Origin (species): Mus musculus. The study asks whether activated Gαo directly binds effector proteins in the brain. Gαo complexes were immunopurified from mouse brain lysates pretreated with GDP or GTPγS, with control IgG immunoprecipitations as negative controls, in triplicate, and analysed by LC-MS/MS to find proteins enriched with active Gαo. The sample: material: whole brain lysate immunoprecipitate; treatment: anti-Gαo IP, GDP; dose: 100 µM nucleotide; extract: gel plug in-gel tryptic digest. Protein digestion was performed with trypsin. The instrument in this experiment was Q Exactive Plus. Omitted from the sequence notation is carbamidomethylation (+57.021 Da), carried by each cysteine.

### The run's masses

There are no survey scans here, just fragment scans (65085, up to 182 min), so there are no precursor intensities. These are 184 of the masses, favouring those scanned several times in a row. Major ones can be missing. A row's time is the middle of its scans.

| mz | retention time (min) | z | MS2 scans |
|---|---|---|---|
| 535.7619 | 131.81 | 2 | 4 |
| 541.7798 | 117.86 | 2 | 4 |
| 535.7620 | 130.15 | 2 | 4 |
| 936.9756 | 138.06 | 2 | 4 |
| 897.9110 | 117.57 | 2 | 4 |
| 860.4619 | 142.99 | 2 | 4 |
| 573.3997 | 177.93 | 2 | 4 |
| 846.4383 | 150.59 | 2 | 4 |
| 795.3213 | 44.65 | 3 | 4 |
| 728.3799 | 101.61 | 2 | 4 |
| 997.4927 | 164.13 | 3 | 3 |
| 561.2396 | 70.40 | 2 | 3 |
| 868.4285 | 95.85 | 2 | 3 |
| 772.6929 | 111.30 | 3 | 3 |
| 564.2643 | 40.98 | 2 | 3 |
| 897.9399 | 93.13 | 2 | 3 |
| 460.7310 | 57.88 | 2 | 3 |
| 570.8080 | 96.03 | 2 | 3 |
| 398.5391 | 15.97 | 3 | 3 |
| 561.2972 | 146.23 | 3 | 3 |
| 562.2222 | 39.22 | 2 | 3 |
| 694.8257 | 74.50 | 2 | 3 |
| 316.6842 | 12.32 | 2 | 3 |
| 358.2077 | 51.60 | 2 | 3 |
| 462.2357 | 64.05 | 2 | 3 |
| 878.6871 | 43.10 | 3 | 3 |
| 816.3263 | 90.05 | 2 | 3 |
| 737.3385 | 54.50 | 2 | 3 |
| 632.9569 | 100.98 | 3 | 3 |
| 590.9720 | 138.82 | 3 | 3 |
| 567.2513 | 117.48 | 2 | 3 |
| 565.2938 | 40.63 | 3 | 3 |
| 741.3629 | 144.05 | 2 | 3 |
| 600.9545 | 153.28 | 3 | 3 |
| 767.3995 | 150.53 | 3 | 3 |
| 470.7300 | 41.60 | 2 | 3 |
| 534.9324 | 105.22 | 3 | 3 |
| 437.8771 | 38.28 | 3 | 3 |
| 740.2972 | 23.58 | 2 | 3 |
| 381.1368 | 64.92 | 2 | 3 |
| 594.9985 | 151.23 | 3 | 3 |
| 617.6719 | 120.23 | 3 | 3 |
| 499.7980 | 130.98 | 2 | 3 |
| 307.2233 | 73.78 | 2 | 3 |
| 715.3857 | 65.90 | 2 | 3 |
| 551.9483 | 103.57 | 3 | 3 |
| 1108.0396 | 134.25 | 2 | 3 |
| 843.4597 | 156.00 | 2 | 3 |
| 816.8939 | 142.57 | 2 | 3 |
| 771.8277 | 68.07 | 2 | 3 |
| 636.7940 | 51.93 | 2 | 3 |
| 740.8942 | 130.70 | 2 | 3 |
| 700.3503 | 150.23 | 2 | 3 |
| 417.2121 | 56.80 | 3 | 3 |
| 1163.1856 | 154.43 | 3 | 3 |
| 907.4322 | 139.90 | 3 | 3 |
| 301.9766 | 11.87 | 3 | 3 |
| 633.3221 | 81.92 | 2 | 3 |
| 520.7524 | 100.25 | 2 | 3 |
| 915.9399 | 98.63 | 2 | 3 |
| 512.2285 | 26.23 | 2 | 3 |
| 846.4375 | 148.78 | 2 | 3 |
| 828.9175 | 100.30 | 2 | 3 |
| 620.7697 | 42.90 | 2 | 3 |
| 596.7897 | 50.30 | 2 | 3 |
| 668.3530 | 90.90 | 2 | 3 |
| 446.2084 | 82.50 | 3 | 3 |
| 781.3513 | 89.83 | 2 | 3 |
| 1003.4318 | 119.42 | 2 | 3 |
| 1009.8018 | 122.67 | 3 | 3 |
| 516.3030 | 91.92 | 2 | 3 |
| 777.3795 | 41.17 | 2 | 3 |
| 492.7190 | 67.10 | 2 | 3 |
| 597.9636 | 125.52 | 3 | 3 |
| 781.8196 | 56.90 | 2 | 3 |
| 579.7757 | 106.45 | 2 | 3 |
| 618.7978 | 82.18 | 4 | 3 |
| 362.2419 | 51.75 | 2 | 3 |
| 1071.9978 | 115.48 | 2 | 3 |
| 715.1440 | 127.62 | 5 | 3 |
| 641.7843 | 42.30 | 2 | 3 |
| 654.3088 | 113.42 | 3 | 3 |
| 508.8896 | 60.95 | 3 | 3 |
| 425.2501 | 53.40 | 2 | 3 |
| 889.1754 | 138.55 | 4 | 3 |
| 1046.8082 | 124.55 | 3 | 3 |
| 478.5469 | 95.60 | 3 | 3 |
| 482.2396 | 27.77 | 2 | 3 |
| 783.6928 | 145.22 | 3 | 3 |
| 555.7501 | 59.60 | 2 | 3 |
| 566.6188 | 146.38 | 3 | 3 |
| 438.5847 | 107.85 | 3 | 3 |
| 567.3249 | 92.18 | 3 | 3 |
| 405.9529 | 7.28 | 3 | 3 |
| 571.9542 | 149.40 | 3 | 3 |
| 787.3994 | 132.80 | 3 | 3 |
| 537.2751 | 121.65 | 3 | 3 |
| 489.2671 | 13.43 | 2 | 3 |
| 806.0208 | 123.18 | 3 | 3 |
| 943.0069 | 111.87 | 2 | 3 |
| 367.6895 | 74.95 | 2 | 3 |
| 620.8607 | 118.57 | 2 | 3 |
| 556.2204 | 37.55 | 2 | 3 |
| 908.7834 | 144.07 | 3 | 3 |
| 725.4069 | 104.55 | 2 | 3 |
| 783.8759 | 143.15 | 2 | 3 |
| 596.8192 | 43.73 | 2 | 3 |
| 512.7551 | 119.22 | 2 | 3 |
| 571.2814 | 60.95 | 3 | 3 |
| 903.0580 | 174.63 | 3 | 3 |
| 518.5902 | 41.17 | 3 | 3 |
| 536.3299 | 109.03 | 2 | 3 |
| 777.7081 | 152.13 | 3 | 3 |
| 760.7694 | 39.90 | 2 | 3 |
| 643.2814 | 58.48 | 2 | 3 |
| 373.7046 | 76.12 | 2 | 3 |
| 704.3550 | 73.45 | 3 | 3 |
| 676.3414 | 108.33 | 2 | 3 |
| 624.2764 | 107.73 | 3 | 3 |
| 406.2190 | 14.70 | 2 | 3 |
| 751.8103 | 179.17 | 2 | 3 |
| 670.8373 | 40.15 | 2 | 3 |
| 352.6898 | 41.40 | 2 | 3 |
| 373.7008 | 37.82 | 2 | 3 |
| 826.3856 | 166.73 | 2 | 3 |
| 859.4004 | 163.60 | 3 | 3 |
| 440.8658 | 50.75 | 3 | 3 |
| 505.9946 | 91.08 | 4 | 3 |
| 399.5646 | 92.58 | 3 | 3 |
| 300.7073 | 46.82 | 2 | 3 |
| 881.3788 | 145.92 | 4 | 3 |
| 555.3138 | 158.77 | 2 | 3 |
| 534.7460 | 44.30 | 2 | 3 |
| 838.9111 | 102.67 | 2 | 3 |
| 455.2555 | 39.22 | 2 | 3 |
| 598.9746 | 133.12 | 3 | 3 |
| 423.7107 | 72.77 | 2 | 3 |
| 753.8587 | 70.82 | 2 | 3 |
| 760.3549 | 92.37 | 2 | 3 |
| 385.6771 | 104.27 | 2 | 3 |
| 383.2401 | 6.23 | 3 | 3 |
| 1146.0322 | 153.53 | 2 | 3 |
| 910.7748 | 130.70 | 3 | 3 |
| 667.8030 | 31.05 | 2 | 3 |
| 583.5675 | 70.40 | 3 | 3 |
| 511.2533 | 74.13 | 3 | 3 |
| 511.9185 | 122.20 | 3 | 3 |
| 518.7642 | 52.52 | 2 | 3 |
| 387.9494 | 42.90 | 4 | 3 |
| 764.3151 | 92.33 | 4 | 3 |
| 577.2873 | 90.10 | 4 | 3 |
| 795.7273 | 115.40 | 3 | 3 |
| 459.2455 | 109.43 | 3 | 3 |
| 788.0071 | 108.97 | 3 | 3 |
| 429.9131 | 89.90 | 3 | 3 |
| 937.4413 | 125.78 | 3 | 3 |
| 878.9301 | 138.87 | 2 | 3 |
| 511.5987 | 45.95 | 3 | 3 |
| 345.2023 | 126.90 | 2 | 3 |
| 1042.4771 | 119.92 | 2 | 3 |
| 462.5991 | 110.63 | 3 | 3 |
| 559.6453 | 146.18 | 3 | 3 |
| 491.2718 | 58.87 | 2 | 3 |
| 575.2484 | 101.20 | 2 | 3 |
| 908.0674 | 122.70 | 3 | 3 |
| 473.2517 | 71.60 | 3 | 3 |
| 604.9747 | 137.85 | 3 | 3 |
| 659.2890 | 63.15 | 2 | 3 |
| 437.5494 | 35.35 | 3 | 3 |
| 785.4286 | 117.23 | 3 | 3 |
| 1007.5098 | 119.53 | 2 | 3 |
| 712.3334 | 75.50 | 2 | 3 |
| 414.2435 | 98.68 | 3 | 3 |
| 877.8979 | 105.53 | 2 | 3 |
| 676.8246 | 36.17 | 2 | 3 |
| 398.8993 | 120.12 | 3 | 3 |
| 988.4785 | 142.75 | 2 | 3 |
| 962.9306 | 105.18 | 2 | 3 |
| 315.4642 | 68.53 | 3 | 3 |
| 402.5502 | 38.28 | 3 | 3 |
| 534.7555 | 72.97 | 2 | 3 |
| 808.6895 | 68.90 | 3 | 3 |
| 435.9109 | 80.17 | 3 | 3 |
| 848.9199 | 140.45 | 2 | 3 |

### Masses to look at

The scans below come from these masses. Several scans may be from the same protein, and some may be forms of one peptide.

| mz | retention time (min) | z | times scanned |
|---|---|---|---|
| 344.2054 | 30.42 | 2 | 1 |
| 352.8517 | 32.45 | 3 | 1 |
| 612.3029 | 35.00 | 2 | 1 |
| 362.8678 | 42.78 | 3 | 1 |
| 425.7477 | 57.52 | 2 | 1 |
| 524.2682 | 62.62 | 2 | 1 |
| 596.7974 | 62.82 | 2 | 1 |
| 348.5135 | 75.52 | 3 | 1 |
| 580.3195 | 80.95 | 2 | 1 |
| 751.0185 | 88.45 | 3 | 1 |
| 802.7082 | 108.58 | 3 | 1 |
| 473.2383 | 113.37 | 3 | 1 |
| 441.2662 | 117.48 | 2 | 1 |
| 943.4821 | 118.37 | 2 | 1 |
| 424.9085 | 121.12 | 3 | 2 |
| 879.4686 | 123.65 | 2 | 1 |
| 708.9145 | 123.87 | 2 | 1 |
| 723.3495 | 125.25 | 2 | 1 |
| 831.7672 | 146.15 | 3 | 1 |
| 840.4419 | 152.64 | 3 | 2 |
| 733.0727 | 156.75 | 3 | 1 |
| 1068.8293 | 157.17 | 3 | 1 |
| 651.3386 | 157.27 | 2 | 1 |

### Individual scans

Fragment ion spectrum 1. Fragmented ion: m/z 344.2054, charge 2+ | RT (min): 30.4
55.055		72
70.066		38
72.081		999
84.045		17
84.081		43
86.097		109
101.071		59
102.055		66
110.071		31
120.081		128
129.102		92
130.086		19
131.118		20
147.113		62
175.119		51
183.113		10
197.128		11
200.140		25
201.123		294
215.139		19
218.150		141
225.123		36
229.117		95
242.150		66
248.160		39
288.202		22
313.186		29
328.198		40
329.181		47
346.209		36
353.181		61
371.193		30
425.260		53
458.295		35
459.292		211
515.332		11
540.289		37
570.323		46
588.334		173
Sequences that fit:
1. VELAGAK (98%)
From: Septin-9 (Septin9, Q80UG5)
Annotation:
ion	m/z
Imm-V	72.081
Imm-E-18	84.045
Imm-K-17	84.081
Imm-L/I	86.097
Imm-E	102.055
y1-18	129.102
y1-17	130.086
y1	147.113
y2-18	200.140
a2	201.123
y2	218.150
b2	229.117
internal LAG	242.150
internal LAGA	313.186
y4-18	328.198
y4-17	329.181
y4	346.209
internal ELAG	371.193
y5	459.292
y6-18	570.323
y6	588.334

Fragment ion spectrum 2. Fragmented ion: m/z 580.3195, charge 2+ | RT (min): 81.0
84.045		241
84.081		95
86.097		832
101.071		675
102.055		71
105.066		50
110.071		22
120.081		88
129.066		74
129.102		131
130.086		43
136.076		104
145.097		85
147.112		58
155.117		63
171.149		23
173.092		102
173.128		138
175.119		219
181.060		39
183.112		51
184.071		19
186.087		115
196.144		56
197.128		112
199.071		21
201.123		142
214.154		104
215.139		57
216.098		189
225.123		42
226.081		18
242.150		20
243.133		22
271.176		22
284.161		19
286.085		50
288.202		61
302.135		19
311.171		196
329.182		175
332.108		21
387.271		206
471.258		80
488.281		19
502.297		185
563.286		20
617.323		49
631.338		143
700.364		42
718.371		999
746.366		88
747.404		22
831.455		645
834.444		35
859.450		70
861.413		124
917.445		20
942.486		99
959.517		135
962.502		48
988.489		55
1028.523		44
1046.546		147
Sequences that fit:
1. LSQISEDVIR (99%)
From: SLIT-ROBO Rho GTPase-activating protein 3 (Srgap3, Q812A2)
Annotation:
ion	m/z
Imm-E-18	84.045
Imm-L/I	86.097
Imm-Q	101.071
Imm-E	102.055
a2	173.128
y1	175.119
b2-18	183.112
b2	201.123
internal QI-28	214.154
internal SQ	216.098
internal QI	242.150
y2-17	271.176
y2	288.202
b3-18	311.171
b3	329.182
internal SED	332.108
y3	387.271
y8-18^2	471.258
y4	502.297
y5	631.338
y6-18	700.364
y6	718.371
y7	831.455
y8-17	942.486
y8	959.517
y9	1046.546

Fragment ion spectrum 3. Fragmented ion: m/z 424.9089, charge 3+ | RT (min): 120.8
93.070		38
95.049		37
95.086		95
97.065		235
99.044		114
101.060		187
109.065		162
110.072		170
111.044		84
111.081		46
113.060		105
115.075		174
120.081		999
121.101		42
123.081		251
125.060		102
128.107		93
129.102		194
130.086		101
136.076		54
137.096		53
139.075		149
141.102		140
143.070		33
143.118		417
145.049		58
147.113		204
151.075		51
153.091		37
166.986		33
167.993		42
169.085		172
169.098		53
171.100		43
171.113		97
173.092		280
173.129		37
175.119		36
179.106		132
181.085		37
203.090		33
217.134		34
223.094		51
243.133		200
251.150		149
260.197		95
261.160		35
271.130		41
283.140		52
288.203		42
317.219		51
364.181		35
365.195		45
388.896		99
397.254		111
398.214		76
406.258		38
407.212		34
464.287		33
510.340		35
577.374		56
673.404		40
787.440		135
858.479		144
Sequences that fit:
1. GLFPANYIHLK (99%)
From: Dedicator of cytokinesis protein 3 (Dock3, Q8CIQ7)
Annotation:
ion	m/z
Imm-H	110.072
Imm-F	120.081
y1-18	129.102
y1-17	130.086
Imm-Y	136.076
a2	143.118
y1	147.113
b2	171.113
y2	260.197
internal PAN	283.140
y3	397.254
y4	510.340
y5	673.404
y6	787.440
y7	858.479

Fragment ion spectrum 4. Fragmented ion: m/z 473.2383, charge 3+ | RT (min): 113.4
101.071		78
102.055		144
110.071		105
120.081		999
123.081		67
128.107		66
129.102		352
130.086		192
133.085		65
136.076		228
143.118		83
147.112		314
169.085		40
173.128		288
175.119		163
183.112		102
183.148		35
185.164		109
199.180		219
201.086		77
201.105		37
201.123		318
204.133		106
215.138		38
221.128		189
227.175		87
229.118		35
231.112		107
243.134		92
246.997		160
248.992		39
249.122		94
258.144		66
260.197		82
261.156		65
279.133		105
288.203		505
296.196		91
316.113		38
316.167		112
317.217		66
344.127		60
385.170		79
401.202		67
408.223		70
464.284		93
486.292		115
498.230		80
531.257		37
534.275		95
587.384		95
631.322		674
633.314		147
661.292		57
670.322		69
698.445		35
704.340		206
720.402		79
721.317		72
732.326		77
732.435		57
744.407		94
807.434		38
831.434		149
Sequences that fit:
1. SLEAEALAEDIEK (90%)
From: SLIT-ROBO Rho GTPase-activating protein 3 (Srgap3, Q812A2)
Annotation:
ion	m/z
Imm-E	102.055
y1-18	129.102
y1-17	130.086
y1	147.112
a2	173.128
b2-18	183.112
b2	201.123
y2-18	258.144
b4	401.202
y6	704.340

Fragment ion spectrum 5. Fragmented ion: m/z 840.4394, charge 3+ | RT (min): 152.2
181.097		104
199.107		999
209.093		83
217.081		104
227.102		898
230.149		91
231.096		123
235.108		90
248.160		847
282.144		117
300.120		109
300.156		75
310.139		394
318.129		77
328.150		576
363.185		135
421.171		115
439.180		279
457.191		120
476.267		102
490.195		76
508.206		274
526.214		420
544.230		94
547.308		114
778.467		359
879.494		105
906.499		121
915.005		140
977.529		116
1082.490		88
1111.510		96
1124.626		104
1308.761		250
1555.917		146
Sequences that fit:
1. (+26)-EATESFASDPILYRPVAVALDTK (90%)
From: Pyruvate kinase PKM (Pkm, P52480)
Annotation:
ion	m/z
a2	199.107
b2-18	209.093
internal ES	217.081
b2	227.102
y2-18	230.149
internal TE	231.096
internal SF	235.108
y2	248.160
internal SDP	300.120
a3	300.156
b3-18	310.139
internal TES	318.129
b3	328.150
y3	363.185
internal FASD	421.171
b4-18	439.180
b4	457.191
y4	476.267
b5-18	526.214
b5	544.230
y5	547.308
y14^2	778.467
y16^2	879.494
y17-17^2	906.499
y17^2	915.005
y14	1555.917

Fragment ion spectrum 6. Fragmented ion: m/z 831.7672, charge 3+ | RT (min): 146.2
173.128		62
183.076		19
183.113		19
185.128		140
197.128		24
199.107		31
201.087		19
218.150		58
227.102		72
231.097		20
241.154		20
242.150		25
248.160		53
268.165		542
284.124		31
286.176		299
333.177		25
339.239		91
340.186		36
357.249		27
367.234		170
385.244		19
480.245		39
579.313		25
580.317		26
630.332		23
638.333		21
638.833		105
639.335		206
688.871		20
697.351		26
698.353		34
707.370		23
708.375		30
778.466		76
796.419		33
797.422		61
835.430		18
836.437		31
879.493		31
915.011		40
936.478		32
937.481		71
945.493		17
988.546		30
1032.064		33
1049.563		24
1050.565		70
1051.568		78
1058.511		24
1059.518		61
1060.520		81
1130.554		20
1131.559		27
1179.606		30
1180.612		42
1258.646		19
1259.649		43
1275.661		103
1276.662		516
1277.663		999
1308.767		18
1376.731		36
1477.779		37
Against scan 5, this peptide measures about 26.02 Da lighter. Shared peaks include scan 5's y2, y14^2, y16^2 and y17^2. Shifted by that mass: scan 5's b2 to 201.087.
Sequences that fit:
1. EATESFASDPILYRPVAVALDTK (90%)
From: Pyruvate kinase PKM (Pkm, P52480)
Annotation:
ion	m/z
b2-18	183.076
b2	201.087
y2	248.160
b3-18	284.124
y14^2	778.466
y16^2	879.493
y17^2	915.011
y18^2	988.546
y19^2	1032.064
Probably co-isolated: ALTVPELTQQVFDAK, 2+, precursor 830.45. Ions: b2 185.128, y2 218.150, b3 286.176, y3 333.177, b4 385.244, y4 480.245, y5 579.313, y6 707.370, y7 835.430, y8 936.478, y9 1049.563, y11 1275.661

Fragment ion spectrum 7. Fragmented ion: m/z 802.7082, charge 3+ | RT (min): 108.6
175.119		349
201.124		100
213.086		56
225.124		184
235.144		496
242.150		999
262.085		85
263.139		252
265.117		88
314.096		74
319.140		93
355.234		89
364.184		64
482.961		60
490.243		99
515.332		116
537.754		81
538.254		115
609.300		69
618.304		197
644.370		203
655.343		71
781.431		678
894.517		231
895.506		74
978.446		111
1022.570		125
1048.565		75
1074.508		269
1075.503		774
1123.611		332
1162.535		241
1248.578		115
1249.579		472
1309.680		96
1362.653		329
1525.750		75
Sequences that fit:
1. VYTCNNESEWTQIHENIIR (99%)
From: Dedicator of cytokinesis protein 3 (Dock3, Q8CIQ7)
Annotation:
ion	m/z
y1	175.119
a2	235.144
b2	263.139
b3	364.184
y4	515.332
y5	644.370
y10^2	655.343
y6	781.431
y7	894.517
y8	1022.570
y9	1123.611
y10	1309.680
y12	1525.750

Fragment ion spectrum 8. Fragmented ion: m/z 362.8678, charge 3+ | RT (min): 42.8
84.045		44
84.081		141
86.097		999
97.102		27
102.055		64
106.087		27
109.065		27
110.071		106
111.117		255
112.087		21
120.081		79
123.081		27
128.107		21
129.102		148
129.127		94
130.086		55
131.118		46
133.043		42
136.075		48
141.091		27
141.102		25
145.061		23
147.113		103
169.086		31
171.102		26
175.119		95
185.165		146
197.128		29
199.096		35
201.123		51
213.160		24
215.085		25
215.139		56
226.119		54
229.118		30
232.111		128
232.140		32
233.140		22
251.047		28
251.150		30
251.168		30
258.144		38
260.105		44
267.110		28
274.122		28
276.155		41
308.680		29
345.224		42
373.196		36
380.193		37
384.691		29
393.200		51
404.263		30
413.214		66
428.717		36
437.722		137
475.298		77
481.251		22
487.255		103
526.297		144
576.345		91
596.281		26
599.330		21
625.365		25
Sequences that fit:
1. LVEEDRIGR (99%)
From: Proline-rich transmembrane protein 2 (Prrt2, E9PUL5)
Annotation:
ion	m/z
Imm-E-18	84.045
Imm-L/I	86.097
Imm-E	102.055
Imm-R-17	112.087
y1	175.119
a2	185.165
b2	213.160
y2	232.140
y4^2	251.168
y5^2	308.680
y3	345.224
y6^2	373.196
y7-18^2	428.717
y7^2	437.722
y8^2	487.255
y5-17	599.330

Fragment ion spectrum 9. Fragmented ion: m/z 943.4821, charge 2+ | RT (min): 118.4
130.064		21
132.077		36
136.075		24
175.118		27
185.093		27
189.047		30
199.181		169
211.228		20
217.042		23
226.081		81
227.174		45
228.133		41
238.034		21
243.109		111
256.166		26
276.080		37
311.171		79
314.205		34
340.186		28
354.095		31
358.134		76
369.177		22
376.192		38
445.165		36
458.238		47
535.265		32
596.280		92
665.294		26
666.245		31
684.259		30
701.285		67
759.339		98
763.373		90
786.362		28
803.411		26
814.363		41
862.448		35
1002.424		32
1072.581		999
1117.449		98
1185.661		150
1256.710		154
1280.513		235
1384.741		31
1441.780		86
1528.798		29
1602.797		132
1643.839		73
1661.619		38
Sequences that fit:
1. NQDSGQAIPLVVESCIR (90%)
From: a variant or close relative of SLIT-ROBO Rho GTPase-activating protein 3 (Srgap3, Q812A2)
Annotation:
ion	m/z
y1	175.118
b2-17	226.081
b2	243.109
b3	358.134
b4	445.165
y4	535.265
b7-17	684.259
b7	701.285
y6	763.373
b8	814.363
y7	862.448
y9	1072.581
y10	1185.661
y11	1256.710
y12	1384.741
y13	1441.780
y14	1528.798
y15	1643.839

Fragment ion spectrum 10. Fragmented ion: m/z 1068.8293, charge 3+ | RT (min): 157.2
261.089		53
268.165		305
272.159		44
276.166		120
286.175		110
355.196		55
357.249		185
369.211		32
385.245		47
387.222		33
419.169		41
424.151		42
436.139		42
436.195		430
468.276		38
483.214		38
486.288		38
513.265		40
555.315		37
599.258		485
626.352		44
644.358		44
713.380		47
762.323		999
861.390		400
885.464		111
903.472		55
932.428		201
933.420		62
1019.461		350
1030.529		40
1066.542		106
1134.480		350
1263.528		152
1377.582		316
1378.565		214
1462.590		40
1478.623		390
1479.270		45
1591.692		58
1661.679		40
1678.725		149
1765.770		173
Sequences that fit:
1. LTAVTSASTAYMELSSLTNEDSAVYYCTR (99%)
From: Immunoglobulin heavy variable V1-5 (Ighv1-5, A0A0A6YWG2)
Annotation:
ion	m/z
internal ME	261.089
b3-18	268.165
internal TAV	272.159
y2	276.166
b3	286.175
a4	357.249
b4	385.245
y3-17	419.169
internal YME	424.151
y3	436.195
b5-18	468.276
b5	486.288
b6-18	555.315
y4	599.258
b7-18	626.352
b7	644.358
b8-18	713.380
y5	762.323
y6	861.390
b10-18	885.464
b10	903.472
y7	932.428
y8	1019.461
b11	1066.542
y9	1134.480
y10	1263.528
y11	1377.582
y12	1478.623
y13	1591.692
y14-17	1661.679
y14	1678.725
y15	1765.770

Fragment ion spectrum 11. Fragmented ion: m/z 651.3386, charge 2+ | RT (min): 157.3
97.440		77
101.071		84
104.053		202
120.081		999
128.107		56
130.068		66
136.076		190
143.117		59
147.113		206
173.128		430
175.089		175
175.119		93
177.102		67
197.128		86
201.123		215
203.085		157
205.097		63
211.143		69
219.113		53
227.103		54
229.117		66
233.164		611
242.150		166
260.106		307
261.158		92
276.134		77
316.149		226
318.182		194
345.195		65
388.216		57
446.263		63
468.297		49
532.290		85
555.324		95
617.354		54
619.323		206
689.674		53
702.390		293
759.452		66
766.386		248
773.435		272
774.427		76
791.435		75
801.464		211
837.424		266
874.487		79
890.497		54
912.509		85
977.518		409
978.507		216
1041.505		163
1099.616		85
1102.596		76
Sequences that fit:
1. LFGFAFSPLM(ox)R (99%)
From: Dedicator of cytokinesis protein 3 (Dock3, Q8CIQ7)
Annotation:
ion	m/z
Imm-M	104.053
Imm-F	120.081
y1	175.119
a2	233.164
b2	261.158
internal GFA	276.134
b3	318.182
y4	532.290
y5-64	555.324
y5	619.323
y6-64	702.390
y6	766.386
y7	837.424
y9-64	977.518
y9	1041.505

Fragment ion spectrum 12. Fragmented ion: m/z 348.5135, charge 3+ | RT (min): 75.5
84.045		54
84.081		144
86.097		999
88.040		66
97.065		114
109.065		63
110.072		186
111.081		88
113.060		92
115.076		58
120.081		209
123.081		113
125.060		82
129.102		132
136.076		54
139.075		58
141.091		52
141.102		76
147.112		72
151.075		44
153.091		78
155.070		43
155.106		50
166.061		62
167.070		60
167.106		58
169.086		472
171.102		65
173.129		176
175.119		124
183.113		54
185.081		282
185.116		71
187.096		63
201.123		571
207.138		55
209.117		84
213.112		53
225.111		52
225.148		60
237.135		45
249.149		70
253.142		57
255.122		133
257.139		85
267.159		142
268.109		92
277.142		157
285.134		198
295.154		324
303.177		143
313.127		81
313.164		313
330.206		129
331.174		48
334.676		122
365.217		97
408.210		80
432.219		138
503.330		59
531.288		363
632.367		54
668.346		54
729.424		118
Sequences that fit:
1. DLFHVEQR (99%)
From: Girdin (Ccdc88a, Q5SNZ0)
Annotation:
ion	m/z
Imm-E-18	84.045
Imm-L/I	86.097
a1	88.040
Imm-H	110.072
Imm-F	120.081
y1	175.119
a2	201.123
y4-18^2	257.139
y2	303.177
y5^2	334.676
y6^2	408.210
y3	432.219
y4	531.288
y5	668.346

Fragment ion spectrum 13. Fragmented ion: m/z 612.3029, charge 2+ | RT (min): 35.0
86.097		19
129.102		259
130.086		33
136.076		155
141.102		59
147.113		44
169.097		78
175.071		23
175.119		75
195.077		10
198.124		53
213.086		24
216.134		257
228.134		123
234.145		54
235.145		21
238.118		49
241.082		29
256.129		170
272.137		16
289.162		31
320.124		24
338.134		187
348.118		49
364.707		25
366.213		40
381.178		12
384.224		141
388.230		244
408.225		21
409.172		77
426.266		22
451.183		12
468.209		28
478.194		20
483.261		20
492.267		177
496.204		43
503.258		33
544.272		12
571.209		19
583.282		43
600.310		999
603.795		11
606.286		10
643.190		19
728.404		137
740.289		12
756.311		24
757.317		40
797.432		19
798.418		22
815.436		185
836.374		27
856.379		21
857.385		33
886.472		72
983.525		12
Sequences that fit:
1. (pyro)-QEPASKPDVNR (99%)
From: Proline-rich transmembrane protein 2 (Prrt2, E9PUL5)
Annotation:
ion	m/z
internal PA-28	141.102
internal PA	169.097
y1	175.119
internal SK-18	198.124
a2	213.086
internal SK	216.134
internal PAS-18	238.118
b2	241.082
internal PAS	256.129
y2-17	272.137
y2	289.162
b3-18	320.124
b3	338.134
y6^2	364.707
a4	381.178
internal PASK	384.224
y3	388.230
y7^2	408.225
b4	409.172
a5	468.209
b5-18	478.194
y9-18^2	483.261
y9^2	492.267
b5	496.204
y4	503.258
y5-17	583.282
y5	600.310
p-17^2	603.795
b6-18	606.286
y6	728.404
y7-18	797.432
y7-17	798.418
y7	815.436
b8	836.374
y8	886.472
y9	983.525

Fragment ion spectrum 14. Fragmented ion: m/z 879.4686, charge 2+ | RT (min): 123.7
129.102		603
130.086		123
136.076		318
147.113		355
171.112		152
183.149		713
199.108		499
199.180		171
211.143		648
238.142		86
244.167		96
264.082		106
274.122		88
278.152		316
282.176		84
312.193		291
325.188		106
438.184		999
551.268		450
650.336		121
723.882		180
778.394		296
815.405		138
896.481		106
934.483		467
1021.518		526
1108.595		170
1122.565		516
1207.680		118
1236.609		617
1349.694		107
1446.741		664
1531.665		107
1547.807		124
Sequences that fit:
1. IPTPLNTSGVQVICMK (99%)
From: AP-2 complex subunit mu (Ap2m1, P84091)
Annotation:
ion	m/z
y1-18	129.102
y1-17	130.086
y1	147.113
internal PT-28	171.112
a2	183.149
internal PT	199.108
b2	211.143
internal IC	274.122
y2	278.152
b3	312.193
internal PLN	325.188
y3	438.184
y4	551.268
y5	650.336
y13^2	723.882
y6	778.394
y8	934.483
y9	1021.518
b11	1108.595
y10	1122.565
b12	1207.680
y11	1236.609
y12	1349.694
y13	1446.741
y14	1547.807

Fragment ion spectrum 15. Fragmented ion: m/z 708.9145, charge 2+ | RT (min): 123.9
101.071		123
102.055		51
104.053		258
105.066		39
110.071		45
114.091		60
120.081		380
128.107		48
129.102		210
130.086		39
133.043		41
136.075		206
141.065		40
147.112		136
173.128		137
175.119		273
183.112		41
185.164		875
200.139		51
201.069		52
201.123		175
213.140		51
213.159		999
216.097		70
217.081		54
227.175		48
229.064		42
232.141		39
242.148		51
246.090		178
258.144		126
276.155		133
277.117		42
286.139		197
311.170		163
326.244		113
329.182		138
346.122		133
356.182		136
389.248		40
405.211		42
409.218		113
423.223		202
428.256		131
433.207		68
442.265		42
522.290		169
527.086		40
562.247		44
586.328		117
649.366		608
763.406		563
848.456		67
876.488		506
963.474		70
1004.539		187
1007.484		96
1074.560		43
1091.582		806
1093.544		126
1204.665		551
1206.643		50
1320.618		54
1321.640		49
Sequences that fit:
1. IVISQLNPYTLR (99%)
From: Adhesion G protein-coupled receptor L3 (Adgrl3, Q80TS3) (or a close relative)
Annotation:
ion	m/z
Imm-Q	101.071
Imm-Y	136.075
internal IS-28	173.128
y1	175.119
internal IS-18	183.112
a2	185.164
internal IS	201.123
b2	213.159
internal SQ	216.097
internal QL	242.148
internal ISQ-18	311.170
b3	326.244
internal ISQ	329.182
y3	389.248
internal ISQL	442.265
y5	649.366
y6	763.406
y7	876.488
y8	1004.539
y9-17	1074.560
y9	1091.582
y10	1204.665

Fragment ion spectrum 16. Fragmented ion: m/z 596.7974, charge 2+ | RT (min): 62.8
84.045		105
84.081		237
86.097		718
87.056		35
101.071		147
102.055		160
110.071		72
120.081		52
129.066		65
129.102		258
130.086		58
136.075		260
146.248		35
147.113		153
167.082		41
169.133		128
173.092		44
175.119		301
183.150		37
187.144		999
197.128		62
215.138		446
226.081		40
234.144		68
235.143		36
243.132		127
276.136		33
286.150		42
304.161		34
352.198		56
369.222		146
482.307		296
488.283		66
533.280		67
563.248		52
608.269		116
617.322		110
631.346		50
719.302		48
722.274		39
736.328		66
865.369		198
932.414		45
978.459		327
Sequences that fit:
1. TLLEQNMESK (99%)
From: Girdin (Ccdc88a, Q5SNZ0)
Annotation:
ion	m/z
Imm-E-18	84.045
Imm-K-17	84.081
Imm-L/I	86.097
Imm-N	87.056
Imm-Q	101.071
Imm-E	102.055
y1-18	129.102
y1-17	130.086
y1	147.113
a2	187.144
b2-18	197.128
b2	215.138
y2	234.144
internal LE	243.132
y5	608.269
y6-17	719.302
y6	736.328
y7	865.369
y8	978.459

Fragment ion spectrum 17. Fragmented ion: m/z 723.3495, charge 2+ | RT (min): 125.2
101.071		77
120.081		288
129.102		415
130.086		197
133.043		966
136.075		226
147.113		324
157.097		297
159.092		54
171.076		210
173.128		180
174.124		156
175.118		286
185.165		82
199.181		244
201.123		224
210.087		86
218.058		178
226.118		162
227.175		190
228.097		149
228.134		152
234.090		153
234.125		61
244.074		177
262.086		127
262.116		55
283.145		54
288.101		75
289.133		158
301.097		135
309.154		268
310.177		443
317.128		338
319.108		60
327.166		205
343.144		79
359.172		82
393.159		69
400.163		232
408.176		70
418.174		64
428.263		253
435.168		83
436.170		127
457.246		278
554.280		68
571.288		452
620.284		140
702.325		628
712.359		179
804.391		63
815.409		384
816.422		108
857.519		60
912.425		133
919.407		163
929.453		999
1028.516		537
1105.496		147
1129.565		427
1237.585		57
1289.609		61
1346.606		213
Sequences that fit:
1. VGCTVNLMNFYK (99%)
From: Dedicator of cytokinesis protein 3 (Dock3, Q8CIQ7)
Annotation:
ion	m/z
Imm-F	120.081
a2	129.102
y1-17	130.086
Imm-C(cam)	133.043
Imm-Y	136.075
y1	147.113
b2	157.097
internal TV-28	173.128
internal TV	201.123
internal GC	218.058
internal NL	228.134
internal CT-28	234.090
internal NF-28	234.125
internal CT-18	244.074
internal CT	262.086
internal NF	262.116
a3	289.133
internal GCT-18	301.097
y2	310.177
b3	317.128
internal GCT	319.108
internal NLM	359.172
internal MNF	393.159
b4-18	400.163
b4	418.174
y3	457.246
y4	571.288
y5	702.325
y6	815.409
y7-17	912.425
y7	929.453
y8	1028.516
y9	1129.565
y10	1289.609
y11	1346.606

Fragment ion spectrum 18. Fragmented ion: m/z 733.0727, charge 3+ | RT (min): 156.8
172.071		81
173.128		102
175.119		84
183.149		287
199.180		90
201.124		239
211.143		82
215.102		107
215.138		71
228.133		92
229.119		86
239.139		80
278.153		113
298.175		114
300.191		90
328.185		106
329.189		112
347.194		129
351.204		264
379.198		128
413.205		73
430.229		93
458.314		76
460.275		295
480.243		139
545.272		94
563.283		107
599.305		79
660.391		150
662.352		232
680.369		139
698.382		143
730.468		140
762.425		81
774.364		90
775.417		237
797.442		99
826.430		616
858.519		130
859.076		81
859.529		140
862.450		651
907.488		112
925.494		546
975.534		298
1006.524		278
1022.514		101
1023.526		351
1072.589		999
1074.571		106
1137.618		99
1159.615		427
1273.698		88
Sequences that fit:
1. EPGITTVQVLSPLSDSILAEK (99%)
From: Transmembrane protein 132B (Tmem132b, F7BAB2)
Annotation:
ion	m/z
internal TV-28	173.128
internal PL-28	183.149
internal TV	201.124
internal PL	211.143
internal IT	215.138
internal VQ	228.133
internal LSP	298.175
internal VLS	300.191
y3	347.194
b4-18	379.198
internal PLSD	413.205
internal TTVQ	430.229
y4	460.275
b5-18	480.243
b6	599.305
y6	660.391
b7-18	680.369
y7	775.417
b8	826.430
y8	862.450
b9-18	907.488
b9	925.494
y9	975.534
y10	1072.589
y11	1159.615

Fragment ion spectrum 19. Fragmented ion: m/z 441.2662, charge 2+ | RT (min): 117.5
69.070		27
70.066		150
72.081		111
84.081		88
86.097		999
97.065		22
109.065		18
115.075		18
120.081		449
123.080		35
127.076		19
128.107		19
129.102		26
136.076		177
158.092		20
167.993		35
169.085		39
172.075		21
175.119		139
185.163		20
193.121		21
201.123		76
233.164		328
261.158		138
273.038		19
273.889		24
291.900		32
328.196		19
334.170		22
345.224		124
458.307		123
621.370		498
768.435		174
Sequences that fit:
1. IFYIGLR (98%)
From: PITH domain-containing protein 1 (Pithd1, Q8BWR2) (or a close relative)
Annotation:
ion	m/z
Imm-L/I	86.097
Imm-F	120.081
Imm-Y	136.076
y1-17	158.092
y1	175.119
a2	233.164
b2	261.158
y3-17	328.196
y3	345.224
y4	458.307
y5	621.370
y6	768.435

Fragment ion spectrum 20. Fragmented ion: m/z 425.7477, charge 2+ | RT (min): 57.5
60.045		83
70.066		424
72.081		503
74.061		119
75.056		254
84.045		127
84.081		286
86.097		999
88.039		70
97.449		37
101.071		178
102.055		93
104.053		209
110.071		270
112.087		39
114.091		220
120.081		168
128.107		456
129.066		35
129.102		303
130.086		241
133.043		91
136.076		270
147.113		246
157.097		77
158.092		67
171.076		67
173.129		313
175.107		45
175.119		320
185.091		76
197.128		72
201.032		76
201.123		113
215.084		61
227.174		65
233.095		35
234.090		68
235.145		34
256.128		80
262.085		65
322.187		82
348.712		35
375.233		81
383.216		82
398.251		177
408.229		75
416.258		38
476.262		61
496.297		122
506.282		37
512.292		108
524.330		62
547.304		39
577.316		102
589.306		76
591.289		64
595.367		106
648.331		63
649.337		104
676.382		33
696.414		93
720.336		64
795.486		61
Sequences that fit:
1. (ac)-VNVIHAR (45%)
From: AP-2 complex subunit mu (Ap2m1, P84091), if the peptide is right
Annotation:
ion	m/z
Imm-V	72.081
Imm-L/I	86.097
Imm-H	110.071
Imm-R-17	112.087
a1	114.091
y1-17	158.092
y1	175.119
b2	256.128
internal IHA	322.187
y3	383.216
y4	496.297
y5	595.367
b6	676.382

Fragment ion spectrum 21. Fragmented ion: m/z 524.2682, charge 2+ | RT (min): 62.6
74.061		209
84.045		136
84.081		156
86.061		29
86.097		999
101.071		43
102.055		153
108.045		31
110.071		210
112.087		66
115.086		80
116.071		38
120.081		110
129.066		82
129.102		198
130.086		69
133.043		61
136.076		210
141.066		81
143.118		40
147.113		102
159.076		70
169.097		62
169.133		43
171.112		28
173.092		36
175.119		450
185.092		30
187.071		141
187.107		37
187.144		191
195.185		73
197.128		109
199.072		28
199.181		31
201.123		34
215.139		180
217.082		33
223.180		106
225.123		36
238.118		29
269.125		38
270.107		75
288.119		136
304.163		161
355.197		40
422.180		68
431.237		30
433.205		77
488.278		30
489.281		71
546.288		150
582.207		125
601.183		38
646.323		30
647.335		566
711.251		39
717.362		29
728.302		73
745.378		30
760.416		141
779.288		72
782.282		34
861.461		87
Sequences that fit:
1. ADTLTLEER (99%)
From: Septin-9 (Septin9, Q80UG5)
Annotation:
ion	m/z
Imm-T	74.061
Imm-E-18	84.045
Imm-L/I	86.097
Imm-E	102.055
Imm-R-17	112.087
a2	159.076
y1	175.119
b2	187.071
internal TL-28	187.144
internal TL-18	197.128
internal DT-18	199.072
internal TL	215.139
internal DT	217.082
b3-18	270.107
b3	288.119
y2	304.163
y7^2	431.237
y3	433.205
y4	546.288
y5	647.335
y6	760.416
y7	861.461

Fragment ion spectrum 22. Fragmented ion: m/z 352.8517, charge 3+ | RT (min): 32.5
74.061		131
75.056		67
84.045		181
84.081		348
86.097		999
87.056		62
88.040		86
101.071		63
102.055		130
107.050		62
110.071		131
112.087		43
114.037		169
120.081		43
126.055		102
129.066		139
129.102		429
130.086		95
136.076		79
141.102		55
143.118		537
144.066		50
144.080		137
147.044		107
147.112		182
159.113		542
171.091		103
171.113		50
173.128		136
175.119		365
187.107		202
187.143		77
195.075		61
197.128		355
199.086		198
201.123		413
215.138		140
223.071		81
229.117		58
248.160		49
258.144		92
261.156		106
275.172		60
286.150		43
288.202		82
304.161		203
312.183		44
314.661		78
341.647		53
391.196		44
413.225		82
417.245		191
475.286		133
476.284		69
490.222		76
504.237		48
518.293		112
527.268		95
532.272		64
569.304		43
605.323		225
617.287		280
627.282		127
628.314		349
Sequences that fit: no reliable match

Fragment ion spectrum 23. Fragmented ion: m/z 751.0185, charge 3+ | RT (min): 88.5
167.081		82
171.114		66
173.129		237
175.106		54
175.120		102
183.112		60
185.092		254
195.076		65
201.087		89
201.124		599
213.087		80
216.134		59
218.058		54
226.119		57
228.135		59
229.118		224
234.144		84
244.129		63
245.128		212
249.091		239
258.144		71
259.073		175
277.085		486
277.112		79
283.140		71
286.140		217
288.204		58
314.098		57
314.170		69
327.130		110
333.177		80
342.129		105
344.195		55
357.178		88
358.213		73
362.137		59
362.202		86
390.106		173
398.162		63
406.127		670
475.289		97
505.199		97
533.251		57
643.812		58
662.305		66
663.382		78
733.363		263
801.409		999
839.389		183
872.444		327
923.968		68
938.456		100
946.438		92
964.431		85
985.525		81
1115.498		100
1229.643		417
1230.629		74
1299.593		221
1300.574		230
Sequences that fit:
1. M(ox)EEVCGGDKPFLAPNDLQSK (99%)
From: Atlastin-1 (Atl1, Q8BH66)
Annotation:
ion	m/z
internal EV-28	201.124
b2-64	213.087
y2-18	216.134
internal CG	218.058
internal EV	229.118
y2	234.144
internal DK	244.129
internal PF	245.128
a2	249.091
b2-18	259.073
b2	277.085
internal APN	283.140
internal PND	327.130
b3-64	342.129
y3-18	344.195
internal DLQ	357.178
internal PFL	358.213
y3	362.202
internal CGGD	390.106
b3	406.127
y4	475.289
b4	505.199
y7	801.409
y8	872.444
y9	985.525
y11	1229.643

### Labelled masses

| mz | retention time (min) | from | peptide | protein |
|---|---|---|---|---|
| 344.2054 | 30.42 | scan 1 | VELAGAK | Septin9 |
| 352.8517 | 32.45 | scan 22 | not assigned | - |
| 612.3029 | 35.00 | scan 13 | (pyro)-QEPASKPDVNR | Prrt2 |
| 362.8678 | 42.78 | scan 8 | LVEEDRIGR | Prrt2 |
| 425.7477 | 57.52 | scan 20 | (ac)-VNVIHAR (only a guess) | Ap2m1, if the peptide is right |
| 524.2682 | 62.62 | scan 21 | ADTLTLEER | Septin9 |
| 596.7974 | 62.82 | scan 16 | TLLEQNMESK | Ccdc88a |
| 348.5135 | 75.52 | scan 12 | DLFHVEQR | Ccdc88a |
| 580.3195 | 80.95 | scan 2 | LSQISEDVIR | Srgap3 |
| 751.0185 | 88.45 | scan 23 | M(ox)EEVCGGDKPFLAPNDLQSK | Atl1 |
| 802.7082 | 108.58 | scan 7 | VYTCNNESEWTQIHENIIR | Dock3 |
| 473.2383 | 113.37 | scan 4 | SLEAEALAEDIEK | Srgap3 |
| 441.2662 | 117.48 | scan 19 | IFYIGLR | Pithd1 (or a close relative) |
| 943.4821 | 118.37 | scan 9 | NQDSGQAIPLVVESCIR | a variant or close relative of Srgap3 |
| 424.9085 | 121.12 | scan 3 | GLFPANYIHLK | Dock3 |
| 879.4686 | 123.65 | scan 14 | IPTPLNTSGVQVICMK | Ap2m1 |
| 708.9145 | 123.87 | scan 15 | IVISQLNPYTLR | Adgrl3 (or a close relative) |
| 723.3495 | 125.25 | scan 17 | VGCTVNLMNFYK | Dock3 |
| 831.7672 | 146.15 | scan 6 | EATESFASDPILYRPVAVALDTK | Pkm |
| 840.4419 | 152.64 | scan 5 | (+26)-EATESFASDPILYRPVAVALDTK | Pkm |
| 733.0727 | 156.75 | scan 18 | EPGITTVQVLSPLSDSILAEK | Tmem132b |
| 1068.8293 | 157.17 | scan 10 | LTAVTSASTAYMELSSLTNEDSAVYYCTR | Ighv1-5 |
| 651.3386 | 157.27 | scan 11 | LFGFAFSPLM(ox)R | Dock3 |

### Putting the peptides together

- Scans 1 and 21: 2 peptides of Septin-9 (Septin9, Q80UG5). These scans cover residues 93-99 and 444-452 of its 583 residues.
- Scans 2, 4 and 9: 3 peptides of SLIT-ROBO Rho GTPase-activating protein 3 (Srgap3, Q812A2) or of its close relatives.
- Scans 3, 7, 11 and 17: 4 peptides of Dedicator of cytokinesis protein 3 (Dock3, Q8CIQ7). These scans cover residues 55-65, 344-362, 522-532 and 1214-1225 of its 2027 residues.
- Scans 8 and 13: 2 peptides of Proline-rich transmembrane protein 2 (Prrt2, E9PUL5). These scans cover residues 108-118 and 228-236 of its 346 residues.
- Scans 12 and 16: 2 peptides of Girdin (Ccdc88a, Q5SNZ0). These scans cover residues 1340-1357 of its 1873 residues.